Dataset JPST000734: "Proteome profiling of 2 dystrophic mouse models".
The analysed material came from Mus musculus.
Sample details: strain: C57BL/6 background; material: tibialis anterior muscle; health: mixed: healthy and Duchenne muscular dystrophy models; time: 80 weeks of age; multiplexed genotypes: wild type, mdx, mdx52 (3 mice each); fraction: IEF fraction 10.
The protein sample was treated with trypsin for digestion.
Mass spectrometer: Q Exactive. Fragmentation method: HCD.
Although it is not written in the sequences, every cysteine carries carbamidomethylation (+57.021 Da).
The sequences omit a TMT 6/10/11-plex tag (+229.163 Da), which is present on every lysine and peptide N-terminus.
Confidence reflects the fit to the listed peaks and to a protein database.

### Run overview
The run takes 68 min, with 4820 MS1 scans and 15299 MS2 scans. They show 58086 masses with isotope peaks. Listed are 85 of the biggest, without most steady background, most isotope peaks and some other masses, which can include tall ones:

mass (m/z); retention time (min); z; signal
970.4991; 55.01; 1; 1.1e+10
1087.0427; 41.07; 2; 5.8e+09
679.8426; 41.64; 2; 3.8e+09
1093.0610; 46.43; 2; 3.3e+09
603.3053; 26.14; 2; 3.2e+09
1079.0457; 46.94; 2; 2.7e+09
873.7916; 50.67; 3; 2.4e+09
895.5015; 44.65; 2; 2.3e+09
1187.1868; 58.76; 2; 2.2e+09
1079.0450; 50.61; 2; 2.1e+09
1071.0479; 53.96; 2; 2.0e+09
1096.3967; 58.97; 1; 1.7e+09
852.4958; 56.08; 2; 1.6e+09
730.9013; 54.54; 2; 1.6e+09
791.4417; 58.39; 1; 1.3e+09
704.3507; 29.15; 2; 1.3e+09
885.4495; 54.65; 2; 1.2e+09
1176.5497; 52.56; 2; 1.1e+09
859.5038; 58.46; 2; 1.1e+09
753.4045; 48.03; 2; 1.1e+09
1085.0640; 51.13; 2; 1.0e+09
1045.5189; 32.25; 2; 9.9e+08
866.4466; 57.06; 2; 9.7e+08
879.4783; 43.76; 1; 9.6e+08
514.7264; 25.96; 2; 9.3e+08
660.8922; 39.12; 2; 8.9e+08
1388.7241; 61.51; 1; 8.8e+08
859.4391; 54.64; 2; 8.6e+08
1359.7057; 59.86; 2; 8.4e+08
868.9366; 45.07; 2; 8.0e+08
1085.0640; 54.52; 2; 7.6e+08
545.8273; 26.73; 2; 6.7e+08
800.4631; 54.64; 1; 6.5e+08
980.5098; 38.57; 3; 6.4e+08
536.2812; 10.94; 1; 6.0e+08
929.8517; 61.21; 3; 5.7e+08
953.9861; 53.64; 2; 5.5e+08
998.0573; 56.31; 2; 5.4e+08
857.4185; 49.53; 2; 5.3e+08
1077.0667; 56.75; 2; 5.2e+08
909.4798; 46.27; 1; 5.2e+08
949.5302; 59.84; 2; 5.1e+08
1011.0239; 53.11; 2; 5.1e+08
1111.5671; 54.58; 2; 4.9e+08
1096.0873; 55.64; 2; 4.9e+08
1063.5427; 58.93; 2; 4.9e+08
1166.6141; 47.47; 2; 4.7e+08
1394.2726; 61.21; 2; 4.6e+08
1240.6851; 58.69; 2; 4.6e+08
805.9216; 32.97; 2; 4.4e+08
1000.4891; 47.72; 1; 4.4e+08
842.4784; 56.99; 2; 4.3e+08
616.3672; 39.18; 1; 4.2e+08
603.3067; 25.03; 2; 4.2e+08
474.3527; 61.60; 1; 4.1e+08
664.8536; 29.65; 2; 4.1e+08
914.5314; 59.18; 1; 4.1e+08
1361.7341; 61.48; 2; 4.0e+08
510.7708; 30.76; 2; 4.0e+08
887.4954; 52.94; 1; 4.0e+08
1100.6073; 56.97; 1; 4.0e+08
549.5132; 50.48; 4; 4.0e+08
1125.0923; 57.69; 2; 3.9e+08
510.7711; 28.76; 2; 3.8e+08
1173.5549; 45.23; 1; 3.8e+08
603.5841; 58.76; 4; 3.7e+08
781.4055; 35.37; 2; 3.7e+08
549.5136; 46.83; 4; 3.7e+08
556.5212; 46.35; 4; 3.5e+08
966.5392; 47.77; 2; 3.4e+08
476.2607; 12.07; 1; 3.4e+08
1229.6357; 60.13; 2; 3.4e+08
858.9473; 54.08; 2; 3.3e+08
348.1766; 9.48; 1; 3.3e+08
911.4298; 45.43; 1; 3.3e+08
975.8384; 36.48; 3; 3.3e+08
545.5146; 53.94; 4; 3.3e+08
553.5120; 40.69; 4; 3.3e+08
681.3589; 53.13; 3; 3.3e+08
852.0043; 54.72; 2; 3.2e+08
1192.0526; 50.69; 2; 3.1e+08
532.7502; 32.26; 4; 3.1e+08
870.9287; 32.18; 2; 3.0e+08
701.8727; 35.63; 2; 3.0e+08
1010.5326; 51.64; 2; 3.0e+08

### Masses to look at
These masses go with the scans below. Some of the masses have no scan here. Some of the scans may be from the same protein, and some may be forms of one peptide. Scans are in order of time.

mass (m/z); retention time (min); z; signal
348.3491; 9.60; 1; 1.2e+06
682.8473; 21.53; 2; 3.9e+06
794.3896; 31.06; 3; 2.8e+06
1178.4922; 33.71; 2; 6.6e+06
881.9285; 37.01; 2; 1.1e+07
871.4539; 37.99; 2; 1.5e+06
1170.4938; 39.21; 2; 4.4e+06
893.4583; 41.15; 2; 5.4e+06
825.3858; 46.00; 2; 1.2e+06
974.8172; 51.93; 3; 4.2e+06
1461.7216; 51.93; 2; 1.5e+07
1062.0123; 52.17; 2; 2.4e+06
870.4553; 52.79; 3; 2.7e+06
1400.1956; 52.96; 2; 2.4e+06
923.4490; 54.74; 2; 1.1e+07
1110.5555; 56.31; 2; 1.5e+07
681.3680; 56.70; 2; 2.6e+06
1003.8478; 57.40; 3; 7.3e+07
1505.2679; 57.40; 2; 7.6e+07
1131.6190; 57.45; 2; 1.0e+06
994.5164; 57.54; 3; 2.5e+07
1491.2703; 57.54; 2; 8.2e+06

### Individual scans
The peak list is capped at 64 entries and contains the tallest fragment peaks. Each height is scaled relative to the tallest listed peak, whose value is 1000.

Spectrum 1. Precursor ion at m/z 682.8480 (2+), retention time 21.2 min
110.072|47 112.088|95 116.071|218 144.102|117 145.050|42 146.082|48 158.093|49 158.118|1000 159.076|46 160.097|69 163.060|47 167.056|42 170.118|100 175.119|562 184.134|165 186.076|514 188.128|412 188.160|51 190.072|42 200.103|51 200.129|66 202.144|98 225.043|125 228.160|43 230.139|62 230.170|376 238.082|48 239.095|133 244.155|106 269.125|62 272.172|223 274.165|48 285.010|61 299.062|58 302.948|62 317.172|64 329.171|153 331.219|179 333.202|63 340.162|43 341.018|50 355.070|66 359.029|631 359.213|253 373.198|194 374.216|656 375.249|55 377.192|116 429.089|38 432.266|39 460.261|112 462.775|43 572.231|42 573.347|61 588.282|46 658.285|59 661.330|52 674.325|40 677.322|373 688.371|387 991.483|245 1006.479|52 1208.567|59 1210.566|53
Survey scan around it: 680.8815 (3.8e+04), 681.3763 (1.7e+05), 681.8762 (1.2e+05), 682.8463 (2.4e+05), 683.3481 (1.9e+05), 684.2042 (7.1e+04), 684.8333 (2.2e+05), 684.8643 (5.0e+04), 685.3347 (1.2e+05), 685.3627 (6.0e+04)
Best candidate: ETLDTSDAQR [confident]
Source protein: Transforming, acidic coiled-coil containing protein 2 (Tacc2, E9Q8T1)
Matched peaks:
| m/z | ion |
|---|---|
| 112.088 | Imm-R-NH3 |
| 158.093 | y1-NH3 |
| 175.119 | y1 |
| 230.170 | intact tag |
| 331.219 | a1 |
| 359.213 | b1 |
| 374.216 | y3 |
| 432.266 | a2 |
| 460.261 | b2 |
| 573.347 | b3 |
| 677.322 | y6 |
| 688.371 | b4 |
| 991.483 | b7 |
| 1006.479 | y9 |

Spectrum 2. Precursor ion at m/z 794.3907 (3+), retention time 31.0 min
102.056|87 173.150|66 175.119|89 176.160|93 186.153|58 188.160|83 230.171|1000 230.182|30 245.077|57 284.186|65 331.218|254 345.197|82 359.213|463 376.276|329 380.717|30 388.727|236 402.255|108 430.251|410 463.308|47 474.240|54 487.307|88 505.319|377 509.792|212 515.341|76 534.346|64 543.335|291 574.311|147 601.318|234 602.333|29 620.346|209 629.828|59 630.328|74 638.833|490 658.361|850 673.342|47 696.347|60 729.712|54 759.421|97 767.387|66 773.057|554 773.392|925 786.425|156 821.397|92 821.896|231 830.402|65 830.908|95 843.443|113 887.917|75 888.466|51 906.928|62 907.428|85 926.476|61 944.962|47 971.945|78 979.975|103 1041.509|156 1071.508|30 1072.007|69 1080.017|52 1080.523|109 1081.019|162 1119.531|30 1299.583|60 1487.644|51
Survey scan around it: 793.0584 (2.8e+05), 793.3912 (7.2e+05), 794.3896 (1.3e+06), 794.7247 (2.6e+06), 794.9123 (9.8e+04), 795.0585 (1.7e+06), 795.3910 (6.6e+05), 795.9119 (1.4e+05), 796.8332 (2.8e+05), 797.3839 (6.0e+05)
Best candidate: EAIN(+0.98)QGM(+15.99)DEELERDEK [confident]
Source protein: Pyruvate dehydrogenase E1 component subunit beta, mitochondrial (Pdhb, Q9D051)
Matched peaks:
| m/z | ion |
|---|---|
| 102.056 | Imm-E |
| 230.171 | intact tag |
| 245.077 | int DE |
| 331.218 | a1 |
| 359.213 | b1 |
| 376.276 | y1 |
| 388.727 | y4++ |
| 402.255 | a2 |
| 430.251 | b2 |
| 487.307 | y2-H2O |
| 505.319 | y2 |
| 509.792 | y6++ |
| 515.341 | a3 |
| 543.335 | b3 |
| 574.311 | y7++ |
| 602.333 | y3-H2O |
| 620.346 | y3 |
| 629.828 | y8-H2O++ |
| 630.328 | y8-H2O++ isotope |
| 638.833 | y8++ |
| 658.361 | b4 |
| 696.347 | y9++ |
| 759.421 | y4-NH3 |
| 773.057 | precursor-CH4SO+++ |
| 773.392 | precursor-CH4SO+++ isotope |
| 786.425 | b5 |
| 843.443 | b6 |
| 888.466 | y5-NH3 |
| 926.476 | b7-CH4SO |
| 1041.509 | b8-CH4SO |

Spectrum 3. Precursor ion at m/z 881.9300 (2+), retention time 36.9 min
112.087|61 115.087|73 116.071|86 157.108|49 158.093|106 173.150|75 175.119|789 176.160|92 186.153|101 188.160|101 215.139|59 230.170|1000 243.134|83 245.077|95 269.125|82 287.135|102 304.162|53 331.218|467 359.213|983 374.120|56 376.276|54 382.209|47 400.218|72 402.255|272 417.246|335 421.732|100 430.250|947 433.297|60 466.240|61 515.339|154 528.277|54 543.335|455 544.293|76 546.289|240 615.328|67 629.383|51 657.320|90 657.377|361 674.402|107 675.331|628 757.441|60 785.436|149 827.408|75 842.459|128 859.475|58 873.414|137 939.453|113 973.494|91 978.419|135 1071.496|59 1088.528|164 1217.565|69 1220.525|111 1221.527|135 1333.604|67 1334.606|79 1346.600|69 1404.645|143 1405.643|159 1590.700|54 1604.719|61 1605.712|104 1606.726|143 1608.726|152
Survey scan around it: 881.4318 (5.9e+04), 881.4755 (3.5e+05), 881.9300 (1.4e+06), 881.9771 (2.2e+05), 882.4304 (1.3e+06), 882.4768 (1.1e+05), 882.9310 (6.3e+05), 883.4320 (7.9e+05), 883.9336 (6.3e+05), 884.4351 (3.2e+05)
Relative to scan 2, the neutral mass is about 618.30 Da lighter. Recurring here: that scan's b1, b2 and b3.
Best candidate: EAINQGMDEELER [confident]
Source protein: Pyruvate dehydrogenase E1 component subunit beta, mitochondrial (Pdhb, Q9D051)
Matched peaks:
| m/z | ion |
|---|---|
| 112.087 | Imm-R-NH3 |
| 157.108 | y1-H2O |
| 158.093 | y1-NH3 |
| 175.119 | y1 |
| 215.139 | int EL-CO |
| 230.170 | intact tag |
| 243.134 | int EL |
| 245.077 | int DE |
| 287.135 | y2-NH3 |
| 304.162 | y2 |
| 331.218 | a1 |
| 359.213 | b1 |
| 374.120 | int DEE |
| 400.218 | y3-NH3 |
| 402.255 | a2 |
| 417.246 | y3 |
| 430.250 | b2 |
| 515.339 | a3 |
| 528.277 | y4-H2O |
| 543.335 | b3 |
| 546.289 | y4 |
| 629.383 | a4 |
| 657.320 | y5-H2O |
| 657.377 | b4 |
| 675.331 | y5 |
| 757.441 | a5 |
| 785.436 | b5 |
| 842.459 | b6 |
| 873.414 | precursor-NH3++ |
| 973.494 | b7 |
| 978.419 | y8 |
| 1071.496 | b8-NH3 |
| 1088.528 | b8 |
| 1217.565 | b9 |
| 1220.525 | y10 |
| 1221.527 | y10 isotope |
| 1333.604 | y11 |
| 1334.606 | y11 isotope |
| 1346.600 | b10 |
| 1404.645 | y12 |
| 1405.643 | y12 isotope |

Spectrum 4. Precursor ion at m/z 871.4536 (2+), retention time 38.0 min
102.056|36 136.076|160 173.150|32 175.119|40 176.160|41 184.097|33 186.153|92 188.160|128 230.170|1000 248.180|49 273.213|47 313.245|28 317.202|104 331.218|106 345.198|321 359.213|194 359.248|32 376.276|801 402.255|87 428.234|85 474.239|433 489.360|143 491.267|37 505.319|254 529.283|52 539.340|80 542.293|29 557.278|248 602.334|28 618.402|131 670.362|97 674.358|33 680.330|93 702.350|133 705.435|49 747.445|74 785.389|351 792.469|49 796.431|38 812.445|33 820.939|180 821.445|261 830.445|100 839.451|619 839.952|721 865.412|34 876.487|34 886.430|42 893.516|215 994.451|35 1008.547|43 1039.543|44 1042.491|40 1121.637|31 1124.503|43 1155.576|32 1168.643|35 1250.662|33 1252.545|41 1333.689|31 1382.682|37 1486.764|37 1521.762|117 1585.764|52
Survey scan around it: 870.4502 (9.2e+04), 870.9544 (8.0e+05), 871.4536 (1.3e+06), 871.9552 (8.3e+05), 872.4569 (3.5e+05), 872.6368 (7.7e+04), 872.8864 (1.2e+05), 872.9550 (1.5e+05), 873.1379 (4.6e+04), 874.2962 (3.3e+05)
Best candidate: DM(+15.99)ELDTSSIEK [confident]
Source protein: Ryanodine receptor 1 (Ryr1, E9PZQ0)
Matched peaks:
| m/z | ion |
|---|---|
| 102.056 | Imm-E |
| 230.170 | intact tag |
| 317.202 | a1 |
| 345.198 | b1 |
| 359.248 | y1-NH3 |
| 376.276 | y1 |
| 428.234 | b2-CH4SO |
| 505.319 | y2 |
| 557.278 | b3-CH4SO |
| 618.402 | y3 |
| 670.362 | b4-CH4SO |
| 705.435 | y4 |
| 785.389 | b5-CH4SO |
| 792.469 | y5 |
| 839.451 | precursor-CH4SO++ |
| 839.952 | precursor-CH4SO++ isotope |
| 876.487 | y6-NH3 |
| 893.516 | y6 |
| 1008.547 | y7 |
| 1121.637 | y8 |
| 1124.503 | b8 |
| 1250.662 | y9 |

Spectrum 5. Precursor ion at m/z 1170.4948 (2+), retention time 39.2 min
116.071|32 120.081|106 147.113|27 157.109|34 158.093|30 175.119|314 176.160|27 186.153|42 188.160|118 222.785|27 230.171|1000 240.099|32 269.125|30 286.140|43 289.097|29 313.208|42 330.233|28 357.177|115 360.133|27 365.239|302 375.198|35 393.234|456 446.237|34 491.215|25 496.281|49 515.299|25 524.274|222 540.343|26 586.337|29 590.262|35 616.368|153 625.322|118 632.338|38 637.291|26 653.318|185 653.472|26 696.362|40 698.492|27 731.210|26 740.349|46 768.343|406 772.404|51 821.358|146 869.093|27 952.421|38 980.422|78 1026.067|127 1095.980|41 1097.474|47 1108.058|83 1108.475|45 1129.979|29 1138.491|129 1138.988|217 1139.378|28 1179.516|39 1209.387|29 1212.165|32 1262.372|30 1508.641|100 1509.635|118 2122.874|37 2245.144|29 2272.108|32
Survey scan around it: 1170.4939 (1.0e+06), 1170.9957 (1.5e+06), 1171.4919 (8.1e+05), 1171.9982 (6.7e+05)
Best candidate: YMEDM(+15.99)EQAFESCQAAER [confident]
Source protein: Protein kinase C and casein kinase II substrate protein 3 (Pacsin3, Q99JB8)
Matched peaks:
| m/z | ion |
|---|---|
| 120.081 | Imm-F |
| 157.109 | y1-H2O |
| 158.093 | y1-NH3 |
| 175.119 | y1 |
| 230.171 | intact tag |
| 289.097 | int CQ |
| 360.133 | int CQA |
| 365.239 | a1 |
| 375.198 | y3 |
| 393.234 | b1 |
| 446.237 | y4 |
| 496.281 | a2 |
| 524.274 | b2 |
| 625.322 | a3 |
| 653.318 | b3 |
| 740.349 | a4 |
| 768.343 | b4 |
| 821.358 | y7 |
| 980.422 | b6-CH4SO |
| 1097.474 | y9 |
| 1108.475 | b7-CH4SO |
| 1138.491 | precursor-CH4SO++ |
| 1138.988 | precursor-CH4SO++ isotope |
| 1179.516 | b8-CH4SO |
| 1508.641 | y13-CH4SO |
| 1509.635 | y13-CH4SO isotope |

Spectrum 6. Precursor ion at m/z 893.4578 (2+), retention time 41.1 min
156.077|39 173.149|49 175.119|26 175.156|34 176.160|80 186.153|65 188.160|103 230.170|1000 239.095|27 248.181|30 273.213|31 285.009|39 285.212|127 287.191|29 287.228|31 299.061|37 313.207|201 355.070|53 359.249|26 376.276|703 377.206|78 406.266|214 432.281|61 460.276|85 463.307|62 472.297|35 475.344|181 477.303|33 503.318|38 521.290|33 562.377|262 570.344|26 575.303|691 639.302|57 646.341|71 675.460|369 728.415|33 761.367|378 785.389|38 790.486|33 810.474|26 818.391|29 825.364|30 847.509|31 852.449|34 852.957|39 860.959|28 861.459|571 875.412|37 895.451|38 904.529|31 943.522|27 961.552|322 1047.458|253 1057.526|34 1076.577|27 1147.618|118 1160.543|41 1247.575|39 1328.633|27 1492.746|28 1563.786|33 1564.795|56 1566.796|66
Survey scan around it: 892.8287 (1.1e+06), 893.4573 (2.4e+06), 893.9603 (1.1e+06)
Best candidate: M(+15.99)FDADGGGDISVK [confident]
Source protein: Troponin C, skeletal muscle (Tnnc2, P20801)
Matched peaks:
| m/z | ion |
|---|---|
| 230.170 | intact tag |
| 359.249 | y1-NH3 |
| 376.276 | y1 |
| 377.206 | b1 |
| 460.276 | b2-CH4SO |
| 475.344 | y2 |
| 562.377 | y3 |
| 575.303 | b3-CH4SO |
| 639.302 | b3 |
| 646.341 | b4-CH4SO |
| 675.460 | y4 |
| 761.367 | b5-CH4SO |
| 790.486 | y5 |
| 818.391 | b6-CH4SO |
| 825.364 | b5 |
| 847.509 | y6 |
| 861.459 | precursor-CH4SO++ |
| 875.412 | b7-CH4SO |
| 904.529 | y7 |
| 961.552 | y8 |
| 1047.458 | b9-CH4SO |
| 1076.577 | y9 |
| 1147.618 | y10 |
| 1160.543 | b10-CH4SO |
| 1247.575 | b11-CH4SO |

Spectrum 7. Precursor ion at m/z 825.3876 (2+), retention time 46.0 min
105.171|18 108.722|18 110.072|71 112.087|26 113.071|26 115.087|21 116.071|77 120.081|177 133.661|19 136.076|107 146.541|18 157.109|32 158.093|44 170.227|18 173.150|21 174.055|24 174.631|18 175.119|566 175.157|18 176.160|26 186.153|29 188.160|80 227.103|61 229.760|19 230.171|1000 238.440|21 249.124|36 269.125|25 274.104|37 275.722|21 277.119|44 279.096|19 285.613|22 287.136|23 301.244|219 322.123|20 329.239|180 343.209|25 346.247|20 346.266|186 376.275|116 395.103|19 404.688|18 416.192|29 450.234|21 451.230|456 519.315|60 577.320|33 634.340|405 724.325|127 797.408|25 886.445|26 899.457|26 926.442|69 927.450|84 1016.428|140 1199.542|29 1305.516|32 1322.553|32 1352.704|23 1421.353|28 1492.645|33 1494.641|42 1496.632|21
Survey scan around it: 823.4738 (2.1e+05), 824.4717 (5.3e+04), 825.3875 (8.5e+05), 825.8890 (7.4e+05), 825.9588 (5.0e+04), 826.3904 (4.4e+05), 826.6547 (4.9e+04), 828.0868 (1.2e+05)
Best candidate: VW(+3.99)DYETGDFER [probable]
Source protein: Platelet-activating factor acetylhydrolase IB subunit beta (Pafah1b1, P63005)
Matched peaks:
| m/z | ion |
|---|---|
| 112.087 | Imm-R-NH3 |
| 120.081 | Imm-F |
| 136.076 | Imm-Y |
| 157.109 | y1-H2O |
| 158.093 | y1-NH3 |
| 175.119 | y1 |
| 230.171 | intact tag |
| 249.124 | int FE-CO |
| 274.104 | int TGD |
| 277.119 | int FE |
| 279.096 | int DY |
| 287.136 | y2-NH3 |
| 301.244 | a1 |
| 329.239 | b1 |
| 451.230 | y3 |
| 519.315 | b2 |
| 634.340 | b3 |
| 724.325 | y6 |
| 797.408 | b4 |
| 926.442 | b5 |
| 1016.428 | y8 |
| 1199.542 | b8 |

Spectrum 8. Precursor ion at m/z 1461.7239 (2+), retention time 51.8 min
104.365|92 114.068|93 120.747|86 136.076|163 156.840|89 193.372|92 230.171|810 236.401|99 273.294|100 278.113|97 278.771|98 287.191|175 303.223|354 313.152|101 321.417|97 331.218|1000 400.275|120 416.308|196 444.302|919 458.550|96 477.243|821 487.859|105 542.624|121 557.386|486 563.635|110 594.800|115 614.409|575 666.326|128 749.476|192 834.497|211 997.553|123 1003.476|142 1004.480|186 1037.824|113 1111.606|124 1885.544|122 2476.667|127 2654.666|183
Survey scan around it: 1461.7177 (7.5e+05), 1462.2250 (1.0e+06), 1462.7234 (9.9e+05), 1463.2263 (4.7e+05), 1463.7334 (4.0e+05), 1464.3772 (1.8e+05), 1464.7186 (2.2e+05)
Best candidate: TLLGYGYNIEPPDQEPSQVDSQSR [probable]
Source protein: Ryanodine receptor 1 (Ryr1, E9PZQ0)
Matched peaks:
| m/z | ion |
|---|---|
| 136.076 | Imm-Y |
| 230.171 | intact tag |
| 278.113 | int YN |
| 303.223 | a1 |
| 313.152 | int PSQ |
| 331.218 | b1 |
| 416.308 | a2 |
| 444.302 | b2 |
| 477.243 | y4 |
| 557.386 | b3 |
| 614.409 | b4 |
| 834.497 | b6 |
| 997.553 | b7 |
| 1003.476 | y9 |
| 1111.606 | b8 |

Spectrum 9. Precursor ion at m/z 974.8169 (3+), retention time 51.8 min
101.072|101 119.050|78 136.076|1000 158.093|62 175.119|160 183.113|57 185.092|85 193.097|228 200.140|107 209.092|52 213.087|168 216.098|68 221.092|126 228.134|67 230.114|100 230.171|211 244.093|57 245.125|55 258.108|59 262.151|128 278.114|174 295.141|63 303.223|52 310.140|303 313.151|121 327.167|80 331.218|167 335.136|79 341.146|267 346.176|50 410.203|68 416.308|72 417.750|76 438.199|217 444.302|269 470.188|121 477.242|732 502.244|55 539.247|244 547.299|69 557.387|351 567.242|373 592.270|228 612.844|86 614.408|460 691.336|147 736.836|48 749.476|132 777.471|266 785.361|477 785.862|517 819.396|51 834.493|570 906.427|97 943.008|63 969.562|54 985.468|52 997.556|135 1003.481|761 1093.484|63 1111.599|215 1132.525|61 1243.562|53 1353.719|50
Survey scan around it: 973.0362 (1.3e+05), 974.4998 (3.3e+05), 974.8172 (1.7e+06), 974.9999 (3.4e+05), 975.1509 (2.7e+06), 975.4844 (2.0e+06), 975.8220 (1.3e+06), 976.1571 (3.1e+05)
The same neutral mass as scan 8, at another charge and at about the same time. Recurring here: that scan's b2, b3, b4, b6, b7, b8, y4 and y9.
Best candidate: TLLGYGYNIEPPDQEPSQVDSQSR [confident]
Source protein: Ryanodine receptor 1 (Ryr1, E9PZQ0)
Matched peaks:
| m/z | ion |
|---|---|
| 101.072 | Imm-Q |
| 136.076 | Imm-Y |
| 158.093 | y1-NH3 |
| 175.119 | y1 |
| 185.092 | int PS |
| 193.097 | int GY-CO |
| 200.140 | int NI-CO |
| 213.087 | int PD |
| 216.098 | int SQ |
| 221.092 | int GY |
| 228.134 | int NI |
| 230.114 | int QE-CO |
| 230.171 | intact tag |
| 244.093 | int DQ |
| 245.125 | y2-NH3 |
| 258.108 | int QE |
| 262.151 | y2 |
| 278.114 | int YN |
| 295.141 | int PSQ-H2O |
| 303.223 | a1 |
| 310.140 | int PPD |
| 313.151 | int PSQ |
| 331.218 | b1 |
| 335.136 | int GYN |
| 341.146 | int PDQ |
| 346.176 | y6++ |
| 410.203 | y7++ |
| 416.308 | a2 |
| 438.199 | int PPDQ |
| 444.302 | b2 |
| 470.188 | int PDQE |
| 477.242 | y4 |
| 502.244 | y9++ |
| 557.387 | b3 |
| 567.242 | int PPDQE |
| 592.270 | y5 |
| 614.408 | b4 |
| 691.336 | y6 |
| 736.836 | y13++ |
| 749.476 | a5 |
| 777.471 | b5 |
| 785.361 | y14++ |
| 785.862 | y14++ isotope |
| 819.396 | y7 |
| 834.493 | b6 |
| 906.427 | y8 |
| 969.562 | a7 |
| 985.468 | y9-H2O |
| 997.556 | b7 |
| 1003.481 | y9 |
| 1111.599 | b8 |
| 1132.525 | y10 |
| 1243.562 | y11-NH3 |
| 1353.719 | b10 |

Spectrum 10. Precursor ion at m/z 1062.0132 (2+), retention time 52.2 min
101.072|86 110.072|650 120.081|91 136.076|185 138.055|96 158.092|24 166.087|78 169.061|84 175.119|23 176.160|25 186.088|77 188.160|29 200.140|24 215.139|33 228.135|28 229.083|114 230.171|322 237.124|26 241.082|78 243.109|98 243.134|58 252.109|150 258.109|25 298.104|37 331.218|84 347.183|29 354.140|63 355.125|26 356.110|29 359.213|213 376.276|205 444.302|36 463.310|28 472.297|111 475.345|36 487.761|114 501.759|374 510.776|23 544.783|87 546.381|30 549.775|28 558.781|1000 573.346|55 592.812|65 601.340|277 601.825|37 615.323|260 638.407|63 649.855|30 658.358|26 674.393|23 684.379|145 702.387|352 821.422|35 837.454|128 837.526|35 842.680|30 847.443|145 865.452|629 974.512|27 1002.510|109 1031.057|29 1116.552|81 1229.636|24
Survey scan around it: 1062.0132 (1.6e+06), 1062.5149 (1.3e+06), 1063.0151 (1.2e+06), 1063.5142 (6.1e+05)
Best candidate: EIETYHNLLEGGQEDF [confident]
Source protein: Keratin, type I cytoskeletal 9 (KRT9, P35527, Homo sapiens) (or a close relative), a common contaminant
Matched peaks:
| m/z | ion |
|---|---|
| 101.072 | Imm-Q |
| 110.072 | Imm-H |
| 120.081 | Imm-F |
| 136.076 | Imm-Y |
| 158.092 | int GQ-CO |
| 166.087 | y1 |
| 186.088 | int GQ |
| 200.140 | int NL-CO |
| 215.139 | int IE-CO |
| 228.135 | int NL |
| 230.171 | intact tag |
| 243.109 | int GGQ |
| 243.134 | int IE |
| 252.109 | int HN |
| 258.109 | int QE |
| 331.218 | a1 |
| 359.213 | b1 |
| 444.302 | a2 |
| 472.297 | b2 |
| 573.346 | a3 |
| 601.340 | b3 |
| 615.323 | b8++ |
| 674.393 | a4 |
| 684.379 | b4-H2O |
| 702.387 | b4 |
| 837.454 | a5 |
| 847.443 | b5-H2O |
| 865.452 | b5 |
| 974.512 | a6 |
| 1002.510 | b6 |
| 1116.552 | b7 |
| 1229.636 | b8 |

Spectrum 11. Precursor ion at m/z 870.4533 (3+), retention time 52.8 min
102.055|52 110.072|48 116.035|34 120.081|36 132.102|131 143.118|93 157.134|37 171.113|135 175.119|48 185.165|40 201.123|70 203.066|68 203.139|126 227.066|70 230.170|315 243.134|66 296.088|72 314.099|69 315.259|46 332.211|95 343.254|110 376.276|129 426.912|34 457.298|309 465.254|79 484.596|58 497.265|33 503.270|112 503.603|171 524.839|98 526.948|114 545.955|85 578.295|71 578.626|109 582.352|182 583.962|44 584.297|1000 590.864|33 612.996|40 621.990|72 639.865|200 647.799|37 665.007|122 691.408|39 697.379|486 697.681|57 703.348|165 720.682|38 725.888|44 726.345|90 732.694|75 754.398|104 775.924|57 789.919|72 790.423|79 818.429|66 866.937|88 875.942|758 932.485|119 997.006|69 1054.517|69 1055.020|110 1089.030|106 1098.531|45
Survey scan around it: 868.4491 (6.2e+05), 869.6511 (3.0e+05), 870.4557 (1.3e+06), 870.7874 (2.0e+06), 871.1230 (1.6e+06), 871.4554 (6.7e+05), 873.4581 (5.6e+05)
Best candidate: LNPHKDN(+0.98)DGGAGDLEDSLVAL [confident]
Source protein: Protein phosphatase 1B (Ppm1b, P36993)
Matched peaks:
| m/z | ion |
|---|---|
| 102.055 | Imm-E |
| 110.072 | Imm-H |
| 132.102 | y1 |
| 143.118 | int VA-CO |
| 171.113 | int VA |
| 201.123 | int SL |
| 203.066 | int DS |
| 203.139 | y2 |
| 230.170 | intact tag |
| 243.134 | int LE |
| 315.259 | a1 |
| 343.254 | b1 |
| 457.298 | b2 |
| 524.839 | b5++ |
| 582.352 | b6++ |
| 639.865 | b7++ |
| 691.408 | b4 |
| 697.379 | b8++ |
| 703.348 | int KDN(+0.98)D |
| 725.888 | b9++ |
| 754.398 | b10++ |
| 789.919 | b11++ |
| 790.423 | b11++ isotope |
| 818.429 | b12++ |
| 866.937 | b13-H2O++ |
| 875.942 | b13++ |
| 932.485 | b14++ |
| 997.006 | b15++ |
| 1054.517 | b16++ |
| 1055.020 | b16++ isotope |
| 1089.030 | b17-H2O++ |

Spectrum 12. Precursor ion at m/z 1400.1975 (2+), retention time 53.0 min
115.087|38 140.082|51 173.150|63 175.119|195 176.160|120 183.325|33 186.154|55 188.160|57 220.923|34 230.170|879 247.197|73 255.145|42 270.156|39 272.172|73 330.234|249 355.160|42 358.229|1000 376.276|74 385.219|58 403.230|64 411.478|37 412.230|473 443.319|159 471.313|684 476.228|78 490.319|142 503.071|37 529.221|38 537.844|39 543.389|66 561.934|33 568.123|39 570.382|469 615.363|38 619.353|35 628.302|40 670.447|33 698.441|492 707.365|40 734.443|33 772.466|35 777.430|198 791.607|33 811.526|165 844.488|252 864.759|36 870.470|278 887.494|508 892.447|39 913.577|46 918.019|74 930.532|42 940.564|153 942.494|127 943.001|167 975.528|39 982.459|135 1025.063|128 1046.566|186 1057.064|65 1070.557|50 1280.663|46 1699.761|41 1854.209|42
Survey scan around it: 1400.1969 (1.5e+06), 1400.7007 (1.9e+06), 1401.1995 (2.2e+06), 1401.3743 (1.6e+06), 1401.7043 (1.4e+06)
Best candidate: QLVQLEPSCGDALLPAGETDGM(+15.99)PR [probable]
Source protein: Transforming, acidic coiled-coil containing protein 2 (Tacc2, E9Q8T1)
Matched peaks:
| m/z | ion |
|---|---|
| 175.119 | y1 |
| 230.170 | intact tag |
| 255.145 | y2-NH3 |
| 272.172 | y2 |
| 330.234 | a1 |
| 355.160 | int PAGE |
| 358.229 | b1 |
| 412.230 | y4-CH4SO |
| 443.319 | a2 |
| 471.313 | b2 |
| 476.228 | y4 |
| 570.382 | b3 |
| 628.302 | y12-NH3++ |
| 670.447 | a4 |
| 698.441 | b4 |
| 811.526 | b5 |
| 940.564 | b6 |
| 982.459 | y10-CH4SO |

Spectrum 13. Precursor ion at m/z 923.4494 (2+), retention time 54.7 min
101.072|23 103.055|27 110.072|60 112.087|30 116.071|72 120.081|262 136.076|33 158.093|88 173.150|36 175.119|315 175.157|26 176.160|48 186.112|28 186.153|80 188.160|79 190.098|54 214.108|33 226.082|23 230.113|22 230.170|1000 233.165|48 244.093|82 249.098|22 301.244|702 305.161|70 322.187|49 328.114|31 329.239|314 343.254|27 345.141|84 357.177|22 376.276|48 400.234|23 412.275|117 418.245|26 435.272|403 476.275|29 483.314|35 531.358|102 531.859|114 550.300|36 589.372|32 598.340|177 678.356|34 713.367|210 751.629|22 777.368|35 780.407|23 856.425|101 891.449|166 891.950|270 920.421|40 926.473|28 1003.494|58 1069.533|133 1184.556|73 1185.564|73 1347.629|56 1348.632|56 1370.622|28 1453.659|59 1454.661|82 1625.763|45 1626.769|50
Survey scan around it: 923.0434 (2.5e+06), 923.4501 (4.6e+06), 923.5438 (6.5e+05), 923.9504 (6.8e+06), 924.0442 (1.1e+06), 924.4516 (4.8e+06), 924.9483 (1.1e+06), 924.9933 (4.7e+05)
Best candidate: VM(+15.99)ADDE(+14.02)FTQDLFR [probable]
Source protein: Ryanodine receptor 1 (Ryr1, E9PZQ0)
Matched peaks:
| m/z | ion |
|---|---|
| 101.072 | Imm-Q |
| 112.087 | Imm-R-NH3 |
| 120.081 | Imm-F |
| 158.093 | y1-NH3 |
| 175.119 | y1 |
| 230.113 | int TQ |
| 230.170 | intact tag |
| 244.093 | int QD |
| 301.244 | a1 |
| 305.161 | y2-NH3 |
| 322.187 | y2 |
| 329.239 | b1 |
| 345.141 | int TQD |
| 357.177 | int QDL |
| 412.275 | b2-CH4SO |
| 418.245 | y3-NH3 |
| 435.272 | y3 |
| 476.275 | b2 |
| 483.314 | b3-CH4SO |
| 550.300 | y4 |
| 598.340 | b4-CH4SO |
| 678.356 | y5 |
| 713.367 | b5-CH4SO |
| 777.368 | b5 |
| 856.425 | b6-CH4SO |
| 891.449 | precursor-CH4SO++ |
| 891.950 | precursor-CH4SO++ isotope |
| 920.421 | b6 |
| 926.473 | y7 |
| 1003.494 | b7-CH4SO |
| 1069.533 | y8 |
| 1184.556 | y9 |
| 1185.564 | y9 isotope |
| 1347.629 | b10-CH4SO |
| 1348.632 | b10-CH4SO isotope |
| 1370.622 | y11 |
| 1453.659 | y12-CH4SO |
| 1454.661 | y12-CH4SO isotope |

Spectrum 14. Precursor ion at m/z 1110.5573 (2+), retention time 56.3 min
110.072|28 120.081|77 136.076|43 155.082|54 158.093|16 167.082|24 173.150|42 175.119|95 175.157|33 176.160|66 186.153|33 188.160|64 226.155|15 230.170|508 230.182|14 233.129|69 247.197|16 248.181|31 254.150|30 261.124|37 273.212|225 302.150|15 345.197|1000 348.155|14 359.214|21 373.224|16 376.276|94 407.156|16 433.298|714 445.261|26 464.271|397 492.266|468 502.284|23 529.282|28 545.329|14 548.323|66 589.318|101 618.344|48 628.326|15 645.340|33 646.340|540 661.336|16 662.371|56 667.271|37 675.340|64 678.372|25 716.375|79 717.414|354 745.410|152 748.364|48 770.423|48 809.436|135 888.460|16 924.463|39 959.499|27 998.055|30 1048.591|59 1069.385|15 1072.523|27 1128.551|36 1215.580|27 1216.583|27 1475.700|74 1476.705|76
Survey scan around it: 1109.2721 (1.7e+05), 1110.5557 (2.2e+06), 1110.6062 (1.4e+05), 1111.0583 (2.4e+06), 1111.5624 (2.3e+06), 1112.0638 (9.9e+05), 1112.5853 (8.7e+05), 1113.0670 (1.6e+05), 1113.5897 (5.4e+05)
Best candidate: DFPGVPYSGFDFNDGK [confident]
Source protein: Alpha-amylase 1 (Amy1, P00687)
Matched peaks:
| m/z | ion |
|---|---|
| 120.081 | Imm-F |
| 136.076 | Imm-Y |
| 155.082 | int PG |
| 230.170 | intact tag |
| 233.129 | int PY-CO |
| 254.150 | int PGV |
| 261.124 | int PY |
| 302.150 | int FPG |
| 345.197 | b1 |
| 348.155 | int PYS |
| 376.276 | y1 |
| 407.156 | int SGFD |
| 433.298 | y2 |
| 464.271 | a2 |
| 492.266 | b2 |
| 548.323 | y3 |
| 589.318 | b3 |
| 618.344 | a4 |
| 628.326 | b4-H2O |
| 645.340 | y4-NH3 |
| 646.340 | b4 |
| 662.371 | y4 |
| 667.271 | int PYSGFD |
| 717.414 | a5 |
| 745.410 | b5 |
| 809.436 | y5 |
| 924.463 | y6 |
| 1128.551 | y8 |
| 1215.580 | y9 |
| 1216.583 | y9 isotope |
| 1475.700 | y11 |
| 1476.705 | y11 isotope |

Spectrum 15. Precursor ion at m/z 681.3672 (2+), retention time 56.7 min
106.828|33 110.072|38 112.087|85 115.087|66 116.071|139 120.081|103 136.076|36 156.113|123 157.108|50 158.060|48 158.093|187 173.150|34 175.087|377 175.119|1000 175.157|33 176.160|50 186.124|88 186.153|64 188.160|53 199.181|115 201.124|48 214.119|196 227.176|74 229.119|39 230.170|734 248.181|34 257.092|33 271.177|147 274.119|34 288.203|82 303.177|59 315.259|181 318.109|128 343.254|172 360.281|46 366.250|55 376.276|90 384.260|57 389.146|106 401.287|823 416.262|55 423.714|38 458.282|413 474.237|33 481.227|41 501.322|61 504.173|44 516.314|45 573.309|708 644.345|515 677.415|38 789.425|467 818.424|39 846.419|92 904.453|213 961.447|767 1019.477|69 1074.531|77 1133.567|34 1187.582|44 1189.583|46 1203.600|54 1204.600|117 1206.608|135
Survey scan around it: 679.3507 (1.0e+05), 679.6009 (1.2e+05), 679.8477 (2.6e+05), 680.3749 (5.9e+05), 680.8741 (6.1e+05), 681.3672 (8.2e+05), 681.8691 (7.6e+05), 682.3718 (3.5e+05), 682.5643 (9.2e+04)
Best candidate: LDDAW(+15.99)DLLR [probable]
Source protein: Laminin subunit alpha-2 (Lama2, Q60675)
Matched peaks:
| m/z | ion |
|---|---|
| 112.087 | Imm-R-NH3 |
| 157.108 | y1-H2O |
| 158.093 | y1-NH3 |
| 175.119 | y1 |
| 199.181 | int LL-CO |
| 201.124 | int DL-CO |
| 227.176 | int LL |
| 229.119 | int DL |
| 230.170 | intact tag |
| 271.177 | y2-NH3 |
| 274.119 | int AW(+15.99) |
| 288.203 | y2 |
| 315.259 | a1 |
| 318.109 | int W(+15.99)D |
| 343.254 | b1 |
| 384.260 | y3-NH3 |
| 389.146 | int DAW(+15.99) |
| 401.287 | y3 |
| 458.282 | b2 |
| 504.173 | int DDAW(+15.99) |
| 516.314 | y4 |
| 573.309 | b3 |
| 644.345 | b4 |
| 789.425 | y6 |
| 818.424 | a5 |
| 846.419 | b5 |
| 904.453 | y7 |
| 961.447 | b6 |
| 1019.477 | y8 |
| 1074.531 | b7 |

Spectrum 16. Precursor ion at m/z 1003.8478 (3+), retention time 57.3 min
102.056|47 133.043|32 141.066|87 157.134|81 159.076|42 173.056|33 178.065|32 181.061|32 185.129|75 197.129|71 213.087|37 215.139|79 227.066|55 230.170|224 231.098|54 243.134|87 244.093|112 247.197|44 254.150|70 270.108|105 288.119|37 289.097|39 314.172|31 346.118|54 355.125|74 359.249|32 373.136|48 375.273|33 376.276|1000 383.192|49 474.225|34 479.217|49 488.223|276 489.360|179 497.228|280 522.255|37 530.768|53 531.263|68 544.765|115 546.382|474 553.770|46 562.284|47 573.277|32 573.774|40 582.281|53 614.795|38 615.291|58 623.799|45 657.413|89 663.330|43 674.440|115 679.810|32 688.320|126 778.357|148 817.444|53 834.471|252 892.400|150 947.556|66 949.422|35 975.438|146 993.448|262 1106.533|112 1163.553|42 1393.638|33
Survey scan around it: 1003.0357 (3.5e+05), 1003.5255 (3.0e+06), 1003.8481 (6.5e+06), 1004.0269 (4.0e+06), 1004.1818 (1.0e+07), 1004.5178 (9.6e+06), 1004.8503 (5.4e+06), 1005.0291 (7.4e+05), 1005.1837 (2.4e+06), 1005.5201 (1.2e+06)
Best candidate: W(+31.99)NTDNTLGTEIAIEDQICQGLK [probable]
Source protein: Non-selective voltage-gated ion channel VDAC2 (Vdac2, Q60930)
Matched peaks:
| m/z | ion |
|---|---|
| 102.056 | Imm-E |
| 133.043 | Imm-C(cam) |
| 141.066 | int GT-H2O |
| 157.134 | int IA-CO |
| 159.076 | int GT |
| 185.129 | int IA |
| 197.129 | int TL-H2O |
| 213.087 | int TE-H2O |
| 215.139 | int TL |
| 230.170 | intact tag |
| 231.098 | int TE |
| 243.134 | int EI |
| 244.093 | int DQ |
| 270.108 | int GTE-H2O |
| 288.119 | int GTE |
| 289.097 | int CQ |
| 314.172 | int EIA |
| 346.118 | int CQG |
| 355.125 | int EDQ-H2O |
| 359.249 | y1-NH3 |
| 373.136 | int EDQ |
| 376.276 | y1 |
| 489.360 | y2 |
| 546.382 | y3 |
| 562.284 | b2 |
| 657.413 | y4-NH3 |
| 663.330 | b3 |
| 674.440 | y4 |
| 778.357 | b4 |
| 817.444 | y5-NH3 |
| 834.471 | y5 |
| 892.400 | b5 |
| 947.556 | y6 |
| 975.438 | b6-H2O |
| 993.448 | b6 |
| 1106.533 | b7 |
| 1163.553 | b8 |
| 1393.638 | b10 |

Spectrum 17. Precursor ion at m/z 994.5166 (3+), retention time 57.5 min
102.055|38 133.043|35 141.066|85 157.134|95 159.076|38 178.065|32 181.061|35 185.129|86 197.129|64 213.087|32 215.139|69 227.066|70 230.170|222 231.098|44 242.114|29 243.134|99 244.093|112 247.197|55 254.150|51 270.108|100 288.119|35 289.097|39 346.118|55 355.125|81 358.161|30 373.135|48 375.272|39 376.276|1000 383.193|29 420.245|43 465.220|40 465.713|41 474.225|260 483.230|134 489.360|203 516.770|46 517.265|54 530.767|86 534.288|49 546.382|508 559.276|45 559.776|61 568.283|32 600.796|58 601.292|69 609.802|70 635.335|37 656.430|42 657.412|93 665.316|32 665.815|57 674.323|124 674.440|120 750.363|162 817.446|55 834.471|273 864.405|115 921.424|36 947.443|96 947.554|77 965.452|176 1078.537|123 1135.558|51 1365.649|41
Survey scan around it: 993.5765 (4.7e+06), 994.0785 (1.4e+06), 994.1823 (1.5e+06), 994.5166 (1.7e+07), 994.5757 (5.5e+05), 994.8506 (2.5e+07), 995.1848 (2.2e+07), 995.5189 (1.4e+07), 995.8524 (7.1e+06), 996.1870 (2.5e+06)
Relative to scan 16, the neutral mass is about 27.99 Da lighter. The peaks in common include that scan's y1, y2, y3, y4, y5 and y6. Shifted by that mass: that scan's b2 to 534.288, b3 to 635.335, b4 to 750.363, b5 to 864.405, b6 to 965.452.
Best candidate: W(+3.99)NTDNTLGTEIAIEDQICQGLK [probable]
Source protein: Non-selective voltage-gated ion channel VDAC2 (Vdac2, Q60930)
Matched peaks:
| m/z | ion |
|---|---|
| 102.055 | Imm-E |
| 133.043 | Imm-C(cam) |
| 141.066 | int GT-H2O |
| 157.134 | int IA-CO |
| 159.076 | int GT |
| 185.129 | int IA |
| 197.129 | int TL-H2O |
| 213.087 | int TE-H2O |
| 215.139 | int TL |
| 230.170 | intact tag |
| 231.098 | int TE |
| 243.134 | int EI |
| 244.093 | int DQ |
| 270.108 | int GTE-H2O |
| 288.119 | int GTE |
| 289.097 | int CQ |
| 346.118 | int CQG |
| 355.125 | int EDQ-H2O |
| 358.161 | int IED |
| 373.135 | int EDQ |
| 376.276 | y1 |
| 420.245 | b1 |
| 489.360 | y2 |
| 517.265 | b2-NH3 |
| 534.288 | b2 |
| 546.382 | y3 |
| 635.335 | b3 |
| 656.430 | y4-H2O |
| 657.412 | y4-NH3 |
| 674.440 | y4 |
| 750.363 | b4 |
| 817.446 | y5-NH3 |
| 834.471 | y5 |
| 864.405 | b5 |
| 947.443 | b6-H2O |
| 947.554 | y6 |
| 965.452 | b6 |
| 1078.537 | b7 |
| 1135.558 | b8 |
| 1365.649 | b10 |

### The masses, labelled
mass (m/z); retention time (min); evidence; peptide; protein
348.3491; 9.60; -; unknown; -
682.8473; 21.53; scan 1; ETLDTSDAQR; Tacc2
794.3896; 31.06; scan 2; EAIN(+0.98)QGM(+15.99)DEELERDEK; Pdhb
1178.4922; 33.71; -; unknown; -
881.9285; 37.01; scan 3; EAINQGMDEELER; Pdhb
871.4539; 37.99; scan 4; DM(+15.99)ELDTSSIEK; Ryr1
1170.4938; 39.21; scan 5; YMEDM(+15.99)EQAFESCQAAER; Pacsin3
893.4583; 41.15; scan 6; M(+15.99)FDADGGGDISVK; Tnnc2
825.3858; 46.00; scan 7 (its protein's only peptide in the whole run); VW(+3.99)DYETGDFER; Pafah1b1 (rests on one peptide)
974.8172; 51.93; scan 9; TLLGYGYNIEPPDQEPSQVDSQSR; Ryr1
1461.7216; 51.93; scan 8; TLLGYGYNIEPPDQEPSQVDSQSR; Ryr1
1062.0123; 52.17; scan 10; EIETYHNLLEGGQEDF; KRT9 of Homo sapiens (or a close relative), a contaminant
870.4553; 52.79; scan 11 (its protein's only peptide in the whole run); LNPHKDN(+0.98)DGGAGDLEDSLVAL; Ppm1b (rests on one peptide)
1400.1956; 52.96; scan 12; QLVQLEPSCGDALLPAGETDGM(+15.99)PR; Tacc2
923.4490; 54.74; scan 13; VM(+15.99)ADDE(+14.02)FTQDLFR; Ryr1
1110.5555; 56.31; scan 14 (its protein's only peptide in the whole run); DFPGVPYSGFDFNDGK; Amy1 (rests on one peptide)
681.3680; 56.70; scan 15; LDDAW(+15.99)DLLR; Lama2
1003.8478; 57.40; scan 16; W(+31.99)NTDNTLGTEIAIEDQICQGLK; Vdac2
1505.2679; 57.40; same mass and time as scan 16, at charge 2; W(+31.99)NTDNTLGTEIAIEDQICQGLK; Vdac2
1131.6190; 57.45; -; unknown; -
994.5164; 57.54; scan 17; W(+3.99)NTDNTLGTEIAIEDQICQGLK; Vdac2
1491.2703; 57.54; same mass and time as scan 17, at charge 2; W(+3.99)NTDNTLGTEIAIEDQICQGLK; Vdac2

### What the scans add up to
- Scans 1 and 12: 2 peptides of Transforming, acidic coiled-coil containing protein 2 (Tacc2, E9Q8T1). These scans cover residues 346-355 and 1123-1146 of its 2879 residues.
- Scans 2 and 3: 2 peptides of Pyruvate dehydrogenase E1 component subunit beta, mitochondrial (Pdhb, Q9D051). These scans cover residues 37-52 of its 359 residues.
- Scans 4, 8, 9 and 13: 3 peptides of Ryanodine receptor 1 (Ryr1, E9PZQ0). These scans cover residues 1046-1069, 2944-2954 and 3877-3889 of its 5035 residues.